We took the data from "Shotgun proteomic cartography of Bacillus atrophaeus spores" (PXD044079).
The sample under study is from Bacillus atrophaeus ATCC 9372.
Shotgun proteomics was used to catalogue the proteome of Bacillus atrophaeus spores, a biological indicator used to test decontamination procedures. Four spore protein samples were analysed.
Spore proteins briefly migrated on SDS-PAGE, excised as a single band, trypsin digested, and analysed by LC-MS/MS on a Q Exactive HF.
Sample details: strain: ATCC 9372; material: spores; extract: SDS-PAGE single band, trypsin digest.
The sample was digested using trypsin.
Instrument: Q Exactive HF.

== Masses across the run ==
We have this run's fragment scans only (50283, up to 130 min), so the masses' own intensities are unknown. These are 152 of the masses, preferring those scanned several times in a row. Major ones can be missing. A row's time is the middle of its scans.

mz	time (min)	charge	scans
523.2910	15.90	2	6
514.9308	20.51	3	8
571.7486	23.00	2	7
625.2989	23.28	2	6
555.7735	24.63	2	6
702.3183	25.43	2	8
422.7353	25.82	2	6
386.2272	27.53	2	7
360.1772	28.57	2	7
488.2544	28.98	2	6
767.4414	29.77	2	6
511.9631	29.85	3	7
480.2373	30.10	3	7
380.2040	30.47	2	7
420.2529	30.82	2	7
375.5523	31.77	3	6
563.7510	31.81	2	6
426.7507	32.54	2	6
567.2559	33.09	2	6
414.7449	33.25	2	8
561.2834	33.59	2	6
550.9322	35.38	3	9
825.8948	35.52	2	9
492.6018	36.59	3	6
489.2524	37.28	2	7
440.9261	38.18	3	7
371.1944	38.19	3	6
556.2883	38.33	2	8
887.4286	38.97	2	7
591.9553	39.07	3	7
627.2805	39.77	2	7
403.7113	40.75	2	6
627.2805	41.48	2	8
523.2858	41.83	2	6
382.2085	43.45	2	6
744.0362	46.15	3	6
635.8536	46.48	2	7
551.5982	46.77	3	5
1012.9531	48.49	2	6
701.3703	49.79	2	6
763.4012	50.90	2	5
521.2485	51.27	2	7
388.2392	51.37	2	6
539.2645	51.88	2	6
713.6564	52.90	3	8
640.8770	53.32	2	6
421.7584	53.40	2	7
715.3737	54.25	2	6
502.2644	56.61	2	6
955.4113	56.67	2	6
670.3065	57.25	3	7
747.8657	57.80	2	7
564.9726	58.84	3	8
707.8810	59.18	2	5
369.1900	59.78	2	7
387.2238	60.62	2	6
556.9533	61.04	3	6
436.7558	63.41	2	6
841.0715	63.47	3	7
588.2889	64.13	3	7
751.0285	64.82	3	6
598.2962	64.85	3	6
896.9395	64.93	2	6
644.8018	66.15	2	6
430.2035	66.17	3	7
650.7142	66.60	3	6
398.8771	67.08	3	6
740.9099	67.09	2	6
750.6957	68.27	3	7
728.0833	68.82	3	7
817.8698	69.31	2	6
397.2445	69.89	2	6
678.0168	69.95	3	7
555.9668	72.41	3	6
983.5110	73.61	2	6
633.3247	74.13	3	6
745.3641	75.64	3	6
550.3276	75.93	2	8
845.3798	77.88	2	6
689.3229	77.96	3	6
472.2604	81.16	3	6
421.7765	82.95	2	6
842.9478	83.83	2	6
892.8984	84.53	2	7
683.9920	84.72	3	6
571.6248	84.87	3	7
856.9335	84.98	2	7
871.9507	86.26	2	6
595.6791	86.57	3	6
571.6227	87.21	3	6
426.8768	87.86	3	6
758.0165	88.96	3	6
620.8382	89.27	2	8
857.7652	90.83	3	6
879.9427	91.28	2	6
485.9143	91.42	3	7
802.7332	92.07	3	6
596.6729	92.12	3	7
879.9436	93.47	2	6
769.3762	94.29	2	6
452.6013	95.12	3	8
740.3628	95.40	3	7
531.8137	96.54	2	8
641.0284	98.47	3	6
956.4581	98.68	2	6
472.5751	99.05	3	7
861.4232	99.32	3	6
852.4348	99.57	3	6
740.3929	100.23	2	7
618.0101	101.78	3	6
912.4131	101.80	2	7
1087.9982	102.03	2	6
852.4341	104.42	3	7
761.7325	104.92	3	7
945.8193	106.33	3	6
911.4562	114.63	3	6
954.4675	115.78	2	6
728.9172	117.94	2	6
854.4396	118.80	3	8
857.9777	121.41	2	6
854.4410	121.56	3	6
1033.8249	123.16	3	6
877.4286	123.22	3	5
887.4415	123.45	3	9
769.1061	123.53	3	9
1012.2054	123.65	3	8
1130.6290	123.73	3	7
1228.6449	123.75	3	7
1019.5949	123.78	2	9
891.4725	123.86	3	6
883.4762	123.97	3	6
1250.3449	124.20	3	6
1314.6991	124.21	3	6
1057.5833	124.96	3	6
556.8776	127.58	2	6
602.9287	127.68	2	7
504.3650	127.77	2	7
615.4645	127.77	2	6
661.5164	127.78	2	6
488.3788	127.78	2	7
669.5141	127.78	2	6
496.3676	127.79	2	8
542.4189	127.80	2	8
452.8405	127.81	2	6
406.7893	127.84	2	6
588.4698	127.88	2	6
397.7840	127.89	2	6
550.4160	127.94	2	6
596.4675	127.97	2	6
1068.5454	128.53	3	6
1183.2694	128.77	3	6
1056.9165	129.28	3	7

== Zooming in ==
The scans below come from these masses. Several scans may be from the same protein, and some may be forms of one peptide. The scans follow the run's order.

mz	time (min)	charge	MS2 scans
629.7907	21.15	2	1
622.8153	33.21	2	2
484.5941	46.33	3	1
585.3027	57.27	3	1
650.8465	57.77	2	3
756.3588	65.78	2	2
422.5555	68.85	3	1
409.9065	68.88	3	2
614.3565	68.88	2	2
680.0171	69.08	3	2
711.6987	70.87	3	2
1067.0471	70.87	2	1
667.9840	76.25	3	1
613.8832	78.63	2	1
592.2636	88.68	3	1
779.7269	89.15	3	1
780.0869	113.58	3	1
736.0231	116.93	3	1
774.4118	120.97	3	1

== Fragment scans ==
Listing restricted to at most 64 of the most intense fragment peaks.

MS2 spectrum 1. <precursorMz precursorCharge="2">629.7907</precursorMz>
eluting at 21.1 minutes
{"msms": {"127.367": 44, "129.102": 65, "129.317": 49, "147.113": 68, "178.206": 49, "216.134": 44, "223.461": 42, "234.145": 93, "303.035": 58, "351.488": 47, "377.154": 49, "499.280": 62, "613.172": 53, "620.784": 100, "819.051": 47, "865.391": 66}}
ID: QQHIEEMESK
P(correct): 90%
From: Ribonuclease Y (rny, A0ABN3Z8I5)
Assigned peaks:
y1-H2O	129.102
y1	147.113
y2-H2O	216.134
y2	234.145
b3-NH3	377.154
precursor-H2O 2+	620.784
y7	865.391

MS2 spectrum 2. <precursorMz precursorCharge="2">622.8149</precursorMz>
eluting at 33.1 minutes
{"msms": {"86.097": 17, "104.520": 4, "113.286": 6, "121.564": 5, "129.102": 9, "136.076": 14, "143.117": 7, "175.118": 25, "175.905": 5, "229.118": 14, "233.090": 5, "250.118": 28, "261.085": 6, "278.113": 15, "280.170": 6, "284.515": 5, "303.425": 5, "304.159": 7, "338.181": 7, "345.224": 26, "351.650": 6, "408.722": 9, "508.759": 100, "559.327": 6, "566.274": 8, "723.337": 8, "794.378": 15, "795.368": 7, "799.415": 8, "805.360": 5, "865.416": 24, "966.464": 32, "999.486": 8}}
ID: IDAEQEVRER
P(correct): 99%
From: Ribonuclease Y (rny, A0ABN3Z8I5)
Assigned peaks:
imm. L/I	86.097
y1	175.118
b2	229.118
y2	304.159
y6 2+	408.722
y8 2+	508.759
y4	559.327
y9 2+	566.274
y6-NH3	799.415
y8-NH3	999.486

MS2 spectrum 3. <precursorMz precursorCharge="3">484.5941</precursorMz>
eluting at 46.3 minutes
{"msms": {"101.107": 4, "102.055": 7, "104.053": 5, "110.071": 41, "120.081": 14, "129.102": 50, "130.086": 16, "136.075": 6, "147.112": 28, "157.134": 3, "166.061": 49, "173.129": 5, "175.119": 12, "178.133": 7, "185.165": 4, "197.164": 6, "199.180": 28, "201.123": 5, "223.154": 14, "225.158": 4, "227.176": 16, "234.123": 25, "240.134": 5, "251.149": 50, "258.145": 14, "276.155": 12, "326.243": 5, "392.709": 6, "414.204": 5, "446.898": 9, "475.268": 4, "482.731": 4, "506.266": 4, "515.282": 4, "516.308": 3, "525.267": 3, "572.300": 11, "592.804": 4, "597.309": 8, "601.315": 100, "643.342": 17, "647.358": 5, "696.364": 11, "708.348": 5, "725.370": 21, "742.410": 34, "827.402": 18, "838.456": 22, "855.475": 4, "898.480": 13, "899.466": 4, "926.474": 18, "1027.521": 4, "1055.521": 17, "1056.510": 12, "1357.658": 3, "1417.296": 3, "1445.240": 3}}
ID: IHPARIEEMVEK
P(correct): 90%
From: Ribonuclease Y (rny, A0ABN3Z8I5)
Assigned peaks:
imm. K	101.107
imm. E	102.055
imm. M	104.053
imm. H	110.071
y1-H2O	129.102
y1-NH3	130.086
y1	147.112
a2	223.154
b2	251.149
y2-H2O	258.145
y2	276.155
y11 3+	446.898
y4	506.266
y10-NH3 2+	592.804
y10 2+	601.315
internal PARIEE	696.364
Probable co-eluting peptide: IIVAGPAEAK (2+), giving b2 227.176, b3 326.243, y5 515.282, y6 572.300, y7 643.342, y8 742.410

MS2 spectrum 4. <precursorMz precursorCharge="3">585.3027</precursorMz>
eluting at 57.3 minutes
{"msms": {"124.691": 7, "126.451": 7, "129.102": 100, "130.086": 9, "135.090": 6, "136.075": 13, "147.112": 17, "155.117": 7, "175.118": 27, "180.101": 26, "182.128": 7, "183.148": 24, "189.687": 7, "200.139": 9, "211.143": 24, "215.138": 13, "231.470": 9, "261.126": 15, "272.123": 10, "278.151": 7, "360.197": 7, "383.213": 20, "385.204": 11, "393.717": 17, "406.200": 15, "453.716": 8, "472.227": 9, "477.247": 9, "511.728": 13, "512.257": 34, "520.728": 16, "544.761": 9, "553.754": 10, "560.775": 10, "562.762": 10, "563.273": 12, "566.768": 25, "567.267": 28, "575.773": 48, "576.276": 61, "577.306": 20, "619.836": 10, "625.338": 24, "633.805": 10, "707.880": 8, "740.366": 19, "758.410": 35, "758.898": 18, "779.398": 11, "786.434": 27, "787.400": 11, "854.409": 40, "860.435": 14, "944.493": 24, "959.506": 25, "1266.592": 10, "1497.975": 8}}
ID: IM[Oxidation]VKPDSINDLEAHR
P(correct): 99%
From: Ribonuclease Y (rny, A0ABN3Z8I5)
Assigned peaks:
y1	175.118
b2	261.126
b3	360.197
y3	383.213
y4	512.257
y10-H2O 2+	576.276
y5	625.338
y11 2+	633.805
y6	740.366
b7	787.400
y7	854.409

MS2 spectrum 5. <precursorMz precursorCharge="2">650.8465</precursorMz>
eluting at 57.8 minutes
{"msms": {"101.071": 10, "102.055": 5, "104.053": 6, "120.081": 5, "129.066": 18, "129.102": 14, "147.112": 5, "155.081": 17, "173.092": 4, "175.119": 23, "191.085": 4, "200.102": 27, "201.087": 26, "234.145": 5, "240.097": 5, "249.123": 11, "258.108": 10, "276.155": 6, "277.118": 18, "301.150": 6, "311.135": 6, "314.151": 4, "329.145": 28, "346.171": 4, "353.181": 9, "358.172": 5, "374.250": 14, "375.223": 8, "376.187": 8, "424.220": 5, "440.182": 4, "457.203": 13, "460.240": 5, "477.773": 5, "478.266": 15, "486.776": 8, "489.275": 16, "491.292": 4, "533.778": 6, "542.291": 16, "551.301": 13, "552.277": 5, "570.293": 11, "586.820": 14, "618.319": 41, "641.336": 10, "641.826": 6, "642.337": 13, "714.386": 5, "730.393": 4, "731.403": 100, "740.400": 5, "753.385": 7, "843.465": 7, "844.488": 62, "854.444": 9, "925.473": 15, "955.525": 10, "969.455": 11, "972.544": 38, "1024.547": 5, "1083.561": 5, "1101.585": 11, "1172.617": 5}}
ID: GAAEQILEDAKR
P(correct): 99%
From: Ribonuclease Y (rny, A0ABN3Z8I5)
Assigned peaks:
a2	101.071
imm. E	102.055
b2	129.066
internal AE-CO	173.092
y1	175.119
b3	200.102
internal AE	201.087
internal EQ-H2O	240.097
internal EQ	258.108
a4	301.150
b4-H2O	311.135
b4	329.145
y3	374.250
b5	457.203
y8-H2O 2+	477.773
y8-NH3 2+	478.266
y8 2+	486.776
y4	489.275
y9-H2O 2+	542.291
y9 2+	551.301
b6-H2O	552.277
y10 2+	586.820
y5	618.319
precursor-NH3 2+	642.337
y6	731.403
y7	844.488
y8-NH3	955.525
y8	972.544
y9	1101.585
y10	1172.617

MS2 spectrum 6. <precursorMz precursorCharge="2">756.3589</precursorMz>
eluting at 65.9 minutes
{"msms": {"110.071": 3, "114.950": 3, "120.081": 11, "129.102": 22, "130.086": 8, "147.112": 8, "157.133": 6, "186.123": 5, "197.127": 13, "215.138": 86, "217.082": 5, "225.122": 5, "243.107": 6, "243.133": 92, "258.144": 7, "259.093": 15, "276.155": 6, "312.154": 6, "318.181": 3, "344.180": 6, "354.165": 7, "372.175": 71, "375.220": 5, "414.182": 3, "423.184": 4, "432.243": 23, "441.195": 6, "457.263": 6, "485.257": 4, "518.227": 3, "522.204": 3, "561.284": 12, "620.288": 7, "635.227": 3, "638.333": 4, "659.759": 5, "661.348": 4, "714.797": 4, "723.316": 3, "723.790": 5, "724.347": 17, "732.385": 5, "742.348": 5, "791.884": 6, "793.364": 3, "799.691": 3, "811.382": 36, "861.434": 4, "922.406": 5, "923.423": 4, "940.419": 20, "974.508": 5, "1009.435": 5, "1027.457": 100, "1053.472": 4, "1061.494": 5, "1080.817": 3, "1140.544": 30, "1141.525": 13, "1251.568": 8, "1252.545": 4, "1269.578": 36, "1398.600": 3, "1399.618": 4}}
ID: LEEISESYEGVEK
P(correct): 99%
From: Ribonuclease Y (rny, A0ABN3Z8I5)
Assigned peaks:
y1-H2O	129.102
y1-NH3	130.086
y1	147.112
a2	215.138
internal SE	217.082
b2-H2O	225.122
b2	243.133
y2-H2O	258.144
internal EE	259.093
y2	276.155
a3	344.180
b3-H2O	354.165
b3	372.175
y3	375.220
y4	432.243
a4	457.263
b4	485.257
y5	561.284
y6	724.347
y7-H2O	793.364
y7	811.382
y8-H2O	922.406
y8	940.419
y9-H2O	1009.435
y9	1027.457
y10	1140.544
y11-H2O	1251.568
y11-NH3	1252.545
y11	1269.578
y12	1398.600

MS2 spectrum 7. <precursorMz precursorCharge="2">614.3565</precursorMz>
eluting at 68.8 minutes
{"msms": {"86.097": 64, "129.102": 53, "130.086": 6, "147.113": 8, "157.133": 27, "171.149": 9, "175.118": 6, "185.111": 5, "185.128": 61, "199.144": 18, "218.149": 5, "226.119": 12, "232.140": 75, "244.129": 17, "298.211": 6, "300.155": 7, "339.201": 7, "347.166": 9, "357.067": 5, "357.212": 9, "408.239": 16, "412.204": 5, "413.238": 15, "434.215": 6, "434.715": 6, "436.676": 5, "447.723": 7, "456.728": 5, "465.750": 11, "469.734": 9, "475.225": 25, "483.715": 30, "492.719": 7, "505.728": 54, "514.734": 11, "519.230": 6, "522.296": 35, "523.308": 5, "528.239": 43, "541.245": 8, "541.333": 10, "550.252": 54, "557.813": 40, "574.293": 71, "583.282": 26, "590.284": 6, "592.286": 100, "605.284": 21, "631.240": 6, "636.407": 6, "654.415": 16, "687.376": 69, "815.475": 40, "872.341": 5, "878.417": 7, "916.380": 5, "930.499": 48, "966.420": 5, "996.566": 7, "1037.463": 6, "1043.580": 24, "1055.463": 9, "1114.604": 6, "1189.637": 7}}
ID: IALDKLVQDGR
P(correct): 99%
From: Ribonuclease Y (rny, A0ABN3Z8I5)
Assigned peaks:
imm. L/I	86.097
a2	157.133
y1	175.118
b2	185.128
y2	232.140
internal DK	244.129
b3	298.211
internal ALD	300.155
y3	347.166
internal LDK	357.212
y7 2+	408.239
b4	413.238
y8 2+	465.750
y4	475.225
y9 2+	522.296
b5	541.333
y10 2+	557.813
y5	574.293
b6-H2O	636.407
b6	654.415
y6	687.376
y7	815.475
y8	930.499
b9	996.566
y9	1043.580

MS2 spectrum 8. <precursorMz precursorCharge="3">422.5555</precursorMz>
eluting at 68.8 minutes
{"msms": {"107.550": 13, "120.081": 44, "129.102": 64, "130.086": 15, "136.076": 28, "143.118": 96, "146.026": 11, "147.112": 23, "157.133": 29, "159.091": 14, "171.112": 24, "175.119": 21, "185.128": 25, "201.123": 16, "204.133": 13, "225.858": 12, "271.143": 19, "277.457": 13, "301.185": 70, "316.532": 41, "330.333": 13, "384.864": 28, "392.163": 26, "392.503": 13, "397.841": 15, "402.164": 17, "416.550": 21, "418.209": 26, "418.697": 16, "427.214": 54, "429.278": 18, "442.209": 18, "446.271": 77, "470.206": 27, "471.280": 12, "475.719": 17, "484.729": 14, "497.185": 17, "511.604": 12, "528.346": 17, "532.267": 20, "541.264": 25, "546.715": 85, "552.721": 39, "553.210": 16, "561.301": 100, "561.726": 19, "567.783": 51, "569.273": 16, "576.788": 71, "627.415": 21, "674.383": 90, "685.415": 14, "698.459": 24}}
Compared with scan 7, the neutral mass is about 37.95 Da heavier. Recurring here: scan 7's b2 and y1. Shifted by that mass, divided by the ion's charge: scan 7's y7 2+ to 427.214, y8 2+ to 484.729, y9 2+ to 541.264, y10 2+ to 576.788.
ID: IALDKLVQDGR with a calcium ion in place of two protons (+37.947 Da) (unlocalised)
P(correct): 90%
From: Ribonuclease Y (rny, A0ABN3Z8I5)
Assigned peaks:
a2	157.133
y1	175.119
b2	185.128
y10 3+	384.864
precursor-H2O 3+	416.550
y7-H2O 2+	418.209
y7-NH3 2+	418.697
y7 2+	427.214
y8-H2O 2+	475.719
y8 2+	484.729
y9-H2O 2+	532.267
y9 2+	541.264
y10-H2O 2+	567.783
y10 2+	576.788

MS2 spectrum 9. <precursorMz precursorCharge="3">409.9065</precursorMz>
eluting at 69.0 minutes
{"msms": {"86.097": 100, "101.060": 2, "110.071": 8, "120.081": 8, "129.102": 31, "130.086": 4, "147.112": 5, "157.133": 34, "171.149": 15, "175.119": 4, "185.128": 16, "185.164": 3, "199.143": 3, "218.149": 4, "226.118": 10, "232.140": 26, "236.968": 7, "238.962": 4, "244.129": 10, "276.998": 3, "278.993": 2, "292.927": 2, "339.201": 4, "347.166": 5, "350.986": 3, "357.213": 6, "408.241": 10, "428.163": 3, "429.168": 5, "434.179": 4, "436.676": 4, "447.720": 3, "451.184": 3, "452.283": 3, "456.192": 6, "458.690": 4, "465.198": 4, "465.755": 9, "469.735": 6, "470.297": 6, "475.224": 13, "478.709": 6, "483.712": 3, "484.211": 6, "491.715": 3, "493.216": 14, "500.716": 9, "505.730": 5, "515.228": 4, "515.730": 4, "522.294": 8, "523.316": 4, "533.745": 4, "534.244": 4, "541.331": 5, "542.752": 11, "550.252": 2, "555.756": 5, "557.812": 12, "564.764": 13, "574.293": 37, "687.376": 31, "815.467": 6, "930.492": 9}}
The same neutral mass as scan 7, in a different charge state and at about the same time. Shared peaks include that scan's y5, y6, y7, y7 2+, y8, y8 2+, y9 2+ and y10 2+.
ID: IALDKLVQDGR
P(correct): 99%
From: Ribonuclease Y (rny, A0ABN3Z8I5)
Assigned peaks:
imm. L/I	86.097
a2	157.133
y1	175.119
b2	185.128
y2	232.140
internal DK	244.129
y3	347.166
internal LDK	357.213
y7 2+	408.241
y8 2+	465.755
internal LDKL	470.297
y4	475.224
y9 2+	522.294
b5-H2O	523.316
b5	541.331
y10 2+	557.812
y5	574.293
y6	687.376
y7	815.467
y8	930.492

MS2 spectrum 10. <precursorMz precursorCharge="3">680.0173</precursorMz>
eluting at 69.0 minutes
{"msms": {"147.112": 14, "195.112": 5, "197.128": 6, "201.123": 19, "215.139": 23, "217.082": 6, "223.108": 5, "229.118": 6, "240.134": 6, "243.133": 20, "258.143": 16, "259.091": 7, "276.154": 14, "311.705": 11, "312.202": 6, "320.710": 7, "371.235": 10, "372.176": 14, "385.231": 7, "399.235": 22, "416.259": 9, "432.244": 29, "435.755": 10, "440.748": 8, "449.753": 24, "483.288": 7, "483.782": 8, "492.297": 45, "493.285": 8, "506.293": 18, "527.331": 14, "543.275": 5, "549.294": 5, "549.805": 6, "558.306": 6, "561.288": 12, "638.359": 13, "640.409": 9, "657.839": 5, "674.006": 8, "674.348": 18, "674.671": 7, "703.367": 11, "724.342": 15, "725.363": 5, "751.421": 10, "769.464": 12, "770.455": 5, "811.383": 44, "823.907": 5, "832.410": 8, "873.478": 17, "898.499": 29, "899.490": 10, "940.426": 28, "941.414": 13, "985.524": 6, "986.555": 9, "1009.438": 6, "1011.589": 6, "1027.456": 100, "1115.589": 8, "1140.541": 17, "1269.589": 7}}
Relative to scan 6, this peptide measures about 526.33 Da heavier. The peaks in common include scan 6's y4, y5, y6, y7, y8, y9, y10 and y11. Shifted by that mass: that scan's b2 to 769.464 (b6 here), b3 to 898.499 (b7 here), b4 to 1011.589 (b8 here).
ID: RLEKLEEISESYEGVEK
P(correct): 99%
From: Ribonuclease Y (rny, A0ABN3Z8I5)
Assigned peaks:
y1	147.112
internal IS	201.123
internal LE-CO	215.139
internal SE	217.082
internal VE	229.118
internal LE	243.133
y2-H2O	258.143
internal EE	259.091
y2	276.154
b5-H2O 2+	311.705
b5-NH3 2+	312.202
b5 2+	320.710
a3	371.235
internal LEE	372.176
b6 2+	385.231
b3	399.235
y4	432.244
b7-H2O 2+	440.748
b7 2+	449.753
b8 2+	506.293
b4	527.331
y5-H2O	543.275
b9 2+	549.805
y5	561.288
b5	640.409
b11 2+	657.839
precursor-H2O 3+	674.006
precursor-NH3 3+	674.348
y6	724.342
b6	769.464
y7	811.383
b14-NH3 2+	823.907
b14 2+	832.410
b7	898.499
y8	940.426
y9-H2O	1009.438
b8	1011.589
y9	1027.456
y10	1140.541
y11	1269.589

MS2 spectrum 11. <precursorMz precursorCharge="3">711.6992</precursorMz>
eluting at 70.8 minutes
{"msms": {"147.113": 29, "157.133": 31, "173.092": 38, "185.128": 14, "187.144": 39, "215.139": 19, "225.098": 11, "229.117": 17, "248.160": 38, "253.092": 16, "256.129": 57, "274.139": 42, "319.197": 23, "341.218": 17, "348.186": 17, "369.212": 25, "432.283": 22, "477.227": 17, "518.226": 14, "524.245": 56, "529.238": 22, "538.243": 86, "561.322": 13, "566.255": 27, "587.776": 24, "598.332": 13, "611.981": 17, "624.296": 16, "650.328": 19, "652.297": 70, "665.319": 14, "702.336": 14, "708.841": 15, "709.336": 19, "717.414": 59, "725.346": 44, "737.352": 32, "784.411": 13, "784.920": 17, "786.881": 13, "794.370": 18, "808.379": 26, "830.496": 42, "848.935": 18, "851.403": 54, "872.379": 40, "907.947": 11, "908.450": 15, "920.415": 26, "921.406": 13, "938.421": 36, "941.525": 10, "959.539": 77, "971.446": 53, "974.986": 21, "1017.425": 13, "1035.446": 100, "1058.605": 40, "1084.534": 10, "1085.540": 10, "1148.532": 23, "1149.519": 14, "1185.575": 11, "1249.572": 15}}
ID: AIDHEVEGSHVEIGVELATK
P(correct): 99%
From: Ribonuclease Y (rny, A0ABN3Z8I5)
Assigned peaks:
y1	147.113
a2	157.133
b2	185.128
internal SH	225.098
internal ID	229.117
y2	248.160
internal DH	253.092
y3	319.197
y4	432.283
b10-H2O 2+	529.238
b10 2+	538.243
y5	561.322
b5	566.255
b11 2+	587.776
y11 2+	598.332
y17 3+	611.981
y18 3+	650.328
b12 2+	652.297
b6	665.319
b13 2+	708.841
y7	717.414
b14 2+	737.352
y15 2+	784.411
b15 2+	786.881
b7	794.370
y8	830.496
y16 2+	848.935
b17 2+	907.947
b17 2+ M+1	908.450
b9-H2O	920.415
b9	938.421
y9-H2O	941.525
y9	959.539
y18 2+	974.986
y10	1058.605
Probable co-eluting peptide: TATIYM[Oxidation]TFENSK (2+), giving b2 173.092, b3 274.139, y3 348.186, y4 477.227, y5 624.296, y6 725.346, y7 872.379, y8 1035.446, y9 1148.532, y10 1249.572

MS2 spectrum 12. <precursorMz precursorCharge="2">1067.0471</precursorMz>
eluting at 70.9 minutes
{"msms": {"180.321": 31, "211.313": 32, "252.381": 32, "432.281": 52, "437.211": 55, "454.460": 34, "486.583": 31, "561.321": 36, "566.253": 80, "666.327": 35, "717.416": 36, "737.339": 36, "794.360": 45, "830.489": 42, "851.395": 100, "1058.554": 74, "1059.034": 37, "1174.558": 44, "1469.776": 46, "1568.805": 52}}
Same neutral mass as scan 11, in a different charge state and at about the same time. Recurring here: scan 11's b5, b7, b14 2+, y4, y5, y7 and y8.
ID: AIDHEVEGSHVEIGVELATK
P(correct): 99%
From: Ribonuclease Y (rny, A0ABN3Z8I5)
Assigned peaks:
y4	432.281
b4	437.211
y5	561.321
b5	566.253
y7	717.416
b14 2+	737.339
b7	794.360
y8	830.489
b8	851.395
b11	1174.558

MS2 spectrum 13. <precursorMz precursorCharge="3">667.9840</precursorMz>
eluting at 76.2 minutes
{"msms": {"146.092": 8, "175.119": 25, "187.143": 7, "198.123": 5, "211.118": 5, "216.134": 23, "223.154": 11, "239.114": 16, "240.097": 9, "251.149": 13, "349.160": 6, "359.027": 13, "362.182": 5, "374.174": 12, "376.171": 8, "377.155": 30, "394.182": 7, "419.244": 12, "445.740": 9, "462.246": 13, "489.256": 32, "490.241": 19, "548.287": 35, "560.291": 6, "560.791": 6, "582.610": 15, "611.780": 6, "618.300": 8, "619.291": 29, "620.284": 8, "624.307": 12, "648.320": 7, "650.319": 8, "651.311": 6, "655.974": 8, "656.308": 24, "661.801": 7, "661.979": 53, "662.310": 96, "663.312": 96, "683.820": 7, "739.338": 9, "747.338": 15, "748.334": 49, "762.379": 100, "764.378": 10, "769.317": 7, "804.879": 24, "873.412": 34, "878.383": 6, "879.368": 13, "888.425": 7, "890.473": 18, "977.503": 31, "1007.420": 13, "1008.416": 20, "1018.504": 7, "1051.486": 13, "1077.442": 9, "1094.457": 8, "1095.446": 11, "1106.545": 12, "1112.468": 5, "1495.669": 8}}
ID: QQHIEEMESKVDEMIR
P(correct): 99%
From: Ribonuclease Y (rny, A0ABN3Z8I5)
Assigned peaks:
y1	175.119
internal SK-H2O	198.123
internal SK	216.134
internal HI-CO	223.154
b2-H2O	239.114
b2-NH3	240.097
internal HI	251.149
b6-H2O 2+	374.174
b3-H2O	376.171
b3-NH3	377.155
b3	394.182
y3	419.244
y7 2+	445.740
y8 2+	489.256
b4-NH3	490.241
y4	548.287
y14 3+	582.610
b10-H2O 2+	611.780
b5-H2O	618.300
y10 2+	619.291
b11-NH3 2+	661.801
precursor-H2O 3+	661.979
precursor-NH3 3+	662.310
y5	663.312
y11 2+	683.820
y12-H2O 2+	739.338
b6-H2O	747.338
y12 2+	748.334
y6	762.379
y13 2+	804.879
y14 2+	873.412
b7-H2O	878.383
b7-NH3	879.368
y7	890.473
y8	977.503
b8-H2O	1007.420
b8-NH3	1008.416
b9-H2O	1094.457
b9-NH3	1095.446
y9	1106.545
b9	1112.468
y12	1495.669

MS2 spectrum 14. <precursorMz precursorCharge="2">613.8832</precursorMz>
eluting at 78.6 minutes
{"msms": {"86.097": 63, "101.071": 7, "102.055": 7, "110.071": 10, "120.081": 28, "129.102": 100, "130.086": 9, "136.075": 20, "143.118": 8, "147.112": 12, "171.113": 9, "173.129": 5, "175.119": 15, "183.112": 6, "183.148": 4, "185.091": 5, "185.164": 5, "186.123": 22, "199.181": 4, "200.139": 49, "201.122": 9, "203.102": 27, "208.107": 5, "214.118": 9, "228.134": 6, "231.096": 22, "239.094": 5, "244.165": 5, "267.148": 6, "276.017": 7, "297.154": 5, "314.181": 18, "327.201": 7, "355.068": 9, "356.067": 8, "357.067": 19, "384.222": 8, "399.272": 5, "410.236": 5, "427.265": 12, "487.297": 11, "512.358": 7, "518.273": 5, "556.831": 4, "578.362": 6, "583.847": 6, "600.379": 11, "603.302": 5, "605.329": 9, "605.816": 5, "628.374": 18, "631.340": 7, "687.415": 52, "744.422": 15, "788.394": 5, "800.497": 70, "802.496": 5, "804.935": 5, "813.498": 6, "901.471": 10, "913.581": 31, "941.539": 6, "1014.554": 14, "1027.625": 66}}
ID: AKNILSLALQR
P(correct): 99%
From: Ribonuclease Y (rny, A0ABN3Z8I5)
Assigned peaks:
imm. L/I	86.097
imm. Q	101.071
internal LS-CO	173.129
y1	175.119
b2-NH3	183.112
b2	200.139
internal LS	201.122
internal NI	228.134
b3-NH3	297.154
b3	314.181
a4	399.272
b4-NH3	410.236
b4	427.265
y4	487.297
y10 2+	578.362
y5	600.379
y6	687.415
y7	800.497
y8	913.581
y9	1027.625

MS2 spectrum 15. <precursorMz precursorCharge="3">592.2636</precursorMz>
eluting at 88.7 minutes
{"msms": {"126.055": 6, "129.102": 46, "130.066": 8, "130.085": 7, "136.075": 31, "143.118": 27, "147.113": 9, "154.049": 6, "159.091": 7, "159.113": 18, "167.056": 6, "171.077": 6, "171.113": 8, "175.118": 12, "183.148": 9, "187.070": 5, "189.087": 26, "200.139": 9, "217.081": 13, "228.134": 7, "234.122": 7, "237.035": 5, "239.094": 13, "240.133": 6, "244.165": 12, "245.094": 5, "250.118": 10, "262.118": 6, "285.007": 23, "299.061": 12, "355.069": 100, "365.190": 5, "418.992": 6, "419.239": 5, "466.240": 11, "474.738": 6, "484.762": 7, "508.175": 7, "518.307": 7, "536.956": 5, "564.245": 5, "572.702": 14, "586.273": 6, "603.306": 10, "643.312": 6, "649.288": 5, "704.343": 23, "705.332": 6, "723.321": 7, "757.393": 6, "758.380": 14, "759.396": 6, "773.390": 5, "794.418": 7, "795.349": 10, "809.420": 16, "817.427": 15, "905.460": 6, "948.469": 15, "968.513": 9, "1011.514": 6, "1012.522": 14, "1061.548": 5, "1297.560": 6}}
ID: not identified

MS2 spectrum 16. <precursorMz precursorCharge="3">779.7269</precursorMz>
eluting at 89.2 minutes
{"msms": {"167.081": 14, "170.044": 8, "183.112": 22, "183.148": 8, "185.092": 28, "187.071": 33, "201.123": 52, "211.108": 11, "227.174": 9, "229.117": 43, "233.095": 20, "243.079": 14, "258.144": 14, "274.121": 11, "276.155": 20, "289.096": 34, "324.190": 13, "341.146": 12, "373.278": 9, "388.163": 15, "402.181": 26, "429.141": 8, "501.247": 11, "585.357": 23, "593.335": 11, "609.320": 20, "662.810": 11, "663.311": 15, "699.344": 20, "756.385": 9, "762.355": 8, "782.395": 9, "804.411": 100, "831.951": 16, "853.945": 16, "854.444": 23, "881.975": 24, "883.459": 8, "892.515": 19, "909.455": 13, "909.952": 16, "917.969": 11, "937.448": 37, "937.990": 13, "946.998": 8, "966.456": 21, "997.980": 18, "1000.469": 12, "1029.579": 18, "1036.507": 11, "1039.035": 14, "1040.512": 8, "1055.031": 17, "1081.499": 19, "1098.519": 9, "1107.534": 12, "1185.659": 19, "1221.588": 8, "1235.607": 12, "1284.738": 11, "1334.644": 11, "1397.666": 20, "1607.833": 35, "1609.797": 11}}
ID: EMGEQTTFEVGVHGLHPDLIK
P(correct): 90%
From: Ribonuclease Y (rny, A0ABN3Z8I5)
Assigned peaks:
a2	233.095
b2-H2O	243.079
y3	373.278
b4-H2O	429.141
y5	585.357
y11 2+	593.335
y16 2+	881.975
y8	892.515
y9	1029.579
y19 2+	1039.035
y11	1185.659
y12	1284.738

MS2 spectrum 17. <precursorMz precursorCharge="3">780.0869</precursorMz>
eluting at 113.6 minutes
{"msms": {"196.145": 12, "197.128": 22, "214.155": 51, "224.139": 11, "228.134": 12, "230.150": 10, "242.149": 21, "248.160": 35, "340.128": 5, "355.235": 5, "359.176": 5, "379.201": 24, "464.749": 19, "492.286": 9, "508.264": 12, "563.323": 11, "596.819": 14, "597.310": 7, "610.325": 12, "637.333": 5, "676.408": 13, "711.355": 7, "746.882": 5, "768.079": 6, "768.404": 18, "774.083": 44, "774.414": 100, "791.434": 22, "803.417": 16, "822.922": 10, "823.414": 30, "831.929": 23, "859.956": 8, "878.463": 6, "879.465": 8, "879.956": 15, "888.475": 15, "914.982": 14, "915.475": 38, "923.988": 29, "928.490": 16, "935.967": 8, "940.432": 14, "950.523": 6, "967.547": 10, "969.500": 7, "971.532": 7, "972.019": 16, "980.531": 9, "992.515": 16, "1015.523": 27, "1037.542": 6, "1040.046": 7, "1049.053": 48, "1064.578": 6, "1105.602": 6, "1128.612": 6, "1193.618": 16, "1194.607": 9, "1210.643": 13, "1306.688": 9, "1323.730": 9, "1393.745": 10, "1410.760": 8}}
ID: QIILDRVENELSHDIAIMTK
P(correct): 99%
From: Ribonuclease Y (rny, A0ABN3Z8I5)
Assigned peaks:
a2	214.155
b2-H2O	224.139
y2-H2O	230.150
b2	242.149
y2	248.160
internal SHD	340.128
b3	355.235
y3	379.201
y8 2+	464.749
y4	492.286
y9 2+	508.264
y5	563.323
b10-H2O 2+	596.819
b10-NH3 2+	597.310
y6	676.408
precursor-H2O 3+	774.083
b13 2+	774.414
y7	791.434
b14-H2O 2+	822.922
b14-NH3 2+	823.414
b14 2+	831.929
y15 2+	878.463
b15-H2O 2+	879.465
b15-NH3 2+	879.956
b15 2+	888.475
b16-H2O 2+	914.982
b16-NH3 2+	915.475
b16 2+	923.988
y8	928.490
y16 2+	935.967
b8-NH3	950.523
b8	967.547
b17-H2O 2+	971.532
b17-NH3 2+	972.019
b17 2+	980.531
y17 2+	992.515
y9	1015.523
b18-NH3 2+	1037.542
y18-H2O 2+	1040.046
y18 2+	1049.053
b9-NH3	1064.578
y19 2+	1105.602
y10	1128.612
b10-NH3	1193.618
b10	1210.643
b11-NH3	1306.688
b11	1323.730
b12-NH3	1393.745
b12	1410.760

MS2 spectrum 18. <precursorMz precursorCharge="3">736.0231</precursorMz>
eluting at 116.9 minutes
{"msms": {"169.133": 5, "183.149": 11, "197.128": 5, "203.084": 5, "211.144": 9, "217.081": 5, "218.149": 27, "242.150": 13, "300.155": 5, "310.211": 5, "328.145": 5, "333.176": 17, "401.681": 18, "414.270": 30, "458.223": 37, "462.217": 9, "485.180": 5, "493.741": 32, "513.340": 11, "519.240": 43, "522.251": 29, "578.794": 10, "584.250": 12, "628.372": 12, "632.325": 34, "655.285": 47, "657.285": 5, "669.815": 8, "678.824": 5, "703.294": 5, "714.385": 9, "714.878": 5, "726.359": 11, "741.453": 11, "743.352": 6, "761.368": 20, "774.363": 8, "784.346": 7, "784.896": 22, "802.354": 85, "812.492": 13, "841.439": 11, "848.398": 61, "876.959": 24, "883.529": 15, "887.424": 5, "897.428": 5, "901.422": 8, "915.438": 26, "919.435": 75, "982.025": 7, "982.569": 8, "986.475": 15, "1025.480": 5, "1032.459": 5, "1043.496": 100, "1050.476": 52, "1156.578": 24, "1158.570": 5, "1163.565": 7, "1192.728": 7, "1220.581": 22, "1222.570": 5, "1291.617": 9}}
ID: HSMEVAFLAGLMASELGEDAK
P(correct): 99%
From: Ribonuclease Y (rny, A0ABN3Z8I5)
Assigned peaks:
internal MA	203.084
internal SE	217.081
y2	218.149
internal LAG	242.150
internal EVA	300.155
b6 2+	328.145
y3	333.176
b7 2+	401.681
b8 2+	458.223
y4	462.217
b4	485.180
b9 2+	493.741
y5	519.240
b10 2+	522.251
b11 2+	578.794
b5	584.250
y6	632.325
b6	655.285
y7-H2O	743.352
y7	761.368
a7	774.363
b7-H2O	784.346
b7	802.354
y8	848.398
b8-H2O	897.428
y9-H2O	901.422
b8	915.438
y9	919.435
b9	986.475
b10-H2O	1025.480
y10-H2O	1032.459
b10	1043.496
y10	1050.476
b11	1156.578
y11	1163.565
y12	1220.581
y13	1291.617

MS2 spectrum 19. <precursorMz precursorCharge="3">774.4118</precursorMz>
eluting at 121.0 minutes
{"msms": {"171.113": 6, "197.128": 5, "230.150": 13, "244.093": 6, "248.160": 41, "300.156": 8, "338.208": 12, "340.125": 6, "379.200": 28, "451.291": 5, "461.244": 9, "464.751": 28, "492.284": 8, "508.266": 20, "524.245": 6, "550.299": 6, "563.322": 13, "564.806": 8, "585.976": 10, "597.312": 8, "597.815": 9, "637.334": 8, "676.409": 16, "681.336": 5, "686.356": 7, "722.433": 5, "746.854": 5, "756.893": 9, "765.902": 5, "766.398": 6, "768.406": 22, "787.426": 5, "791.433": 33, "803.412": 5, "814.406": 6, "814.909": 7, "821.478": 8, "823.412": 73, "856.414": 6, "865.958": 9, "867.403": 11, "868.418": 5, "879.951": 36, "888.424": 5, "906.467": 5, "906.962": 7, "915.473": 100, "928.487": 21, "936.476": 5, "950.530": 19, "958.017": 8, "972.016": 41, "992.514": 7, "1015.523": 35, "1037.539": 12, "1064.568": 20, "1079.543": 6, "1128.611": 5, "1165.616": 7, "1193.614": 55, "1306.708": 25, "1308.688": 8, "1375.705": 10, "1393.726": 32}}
Compared with scan 17, this peptide measures about 17.03 Da lighter. The peaks in common include that scan's y6, y7, y8, y8 2+, y9, y9 2+, y10 and y17 2+. Moved by the same mass: that scan's b3 to 338.208, b8 to 950.530, b10 to 1193.614, b11 to 1306.708, b12 to 1393.726.
ID: [Gln->pyro-Glu]-QIILDRVENELSHDIAIMTK
P(correct): 99%
From: Ribonuclease Y (rny, A0ABN3Z8I5)
Assigned peaks:
a2	197.128
y2-H2O	230.150
internal EN	244.093
y2	248.160
internal DIA	300.156
b3	338.208
internal SHD	340.125
y3	379.200
b4	451.291
y8 2+	464.751
y4	492.284
y9 2+	508.266
y5	563.322
y10 2+	564.806
b10 2+	597.312
b10 2+ M+1	597.815
y6	676.409
y12 2+	686.356
b13-H2O 2+	756.893
b13 2+	765.902
b13 2+ M+1	766.398
precursor-H2O 3+	768.406
y7	791.433
b14-H2O 2+	814.406
b14-NH3 2+	814.909
b7	821.478
b14 2+	823.412
b15 2+	879.951
b16-H2O 2+	906.467
b16-NH3 2+	906.962
b16 2+	915.473
y8	928.487
b8	950.530
b17 2+	972.016
y17 2+	992.514
y9	1015.523
b18 2+	1037.539
b9	1064.568
b19-NH3 2+	1079.543
y10	1128.611
a10	1165.616
b10	1193.614
b11	1306.708
b12-H2O	1375.705
b12	1393.726

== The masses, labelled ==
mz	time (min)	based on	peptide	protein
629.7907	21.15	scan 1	QQHIEEMESK	rny
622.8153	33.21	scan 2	IDAEQEVRER	rny
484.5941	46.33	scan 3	IHPARIEEMVEK	rny
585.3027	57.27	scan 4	IM[Oxidation]VKPDSINDLEAHR	rny
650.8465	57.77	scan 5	GAAEQILEDAKR	rny
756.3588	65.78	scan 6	LEEISESYEGVEK	rny
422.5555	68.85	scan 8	IALDKLVQDGR with a calcium ion in place of two protons (+37.947 Da) (unlocalised)	rny
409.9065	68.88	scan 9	IALDKLVQDGR	rny
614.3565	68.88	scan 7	IALDKLVQDGR	rny
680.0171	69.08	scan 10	RLEKLEEISESYEGVEK	rny
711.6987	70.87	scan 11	AIDHEVEGSHVEIGVELATK	rny
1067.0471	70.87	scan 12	AIDHEVEGSHVEIGVELATK	rny
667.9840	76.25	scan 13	QQHIEEMESKVDEMIR	rny
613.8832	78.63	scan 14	AKNILSLALQR	rny
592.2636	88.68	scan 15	unknown	-
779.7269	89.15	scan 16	EMGEQTTFEVGVHGLHPDLIK	rny
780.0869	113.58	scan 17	QIILDRVENELSHDIAIMTK	rny
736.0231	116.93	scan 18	HSMEVAFLAGLMASELGEDAK	rny
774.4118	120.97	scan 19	[Gln->pyro-Glu]-QIILDRVENELSHDIAIMTK	rny

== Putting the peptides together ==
- Scans 1, 2, 3, 4, 5, 6, 7, 8, 9, 10, 11, 12, 13, 14, 16, 17, 18 and 19: 14 peptides of Ribonuclease Y (rny, A0ABN3Z8I5). These scans cover residues 38-49, 71-80, 123-138, 157-176, 190-200, 268-290, 301-321, 339-359, 373-392, 444-460 and 472-486 of its 520 residues.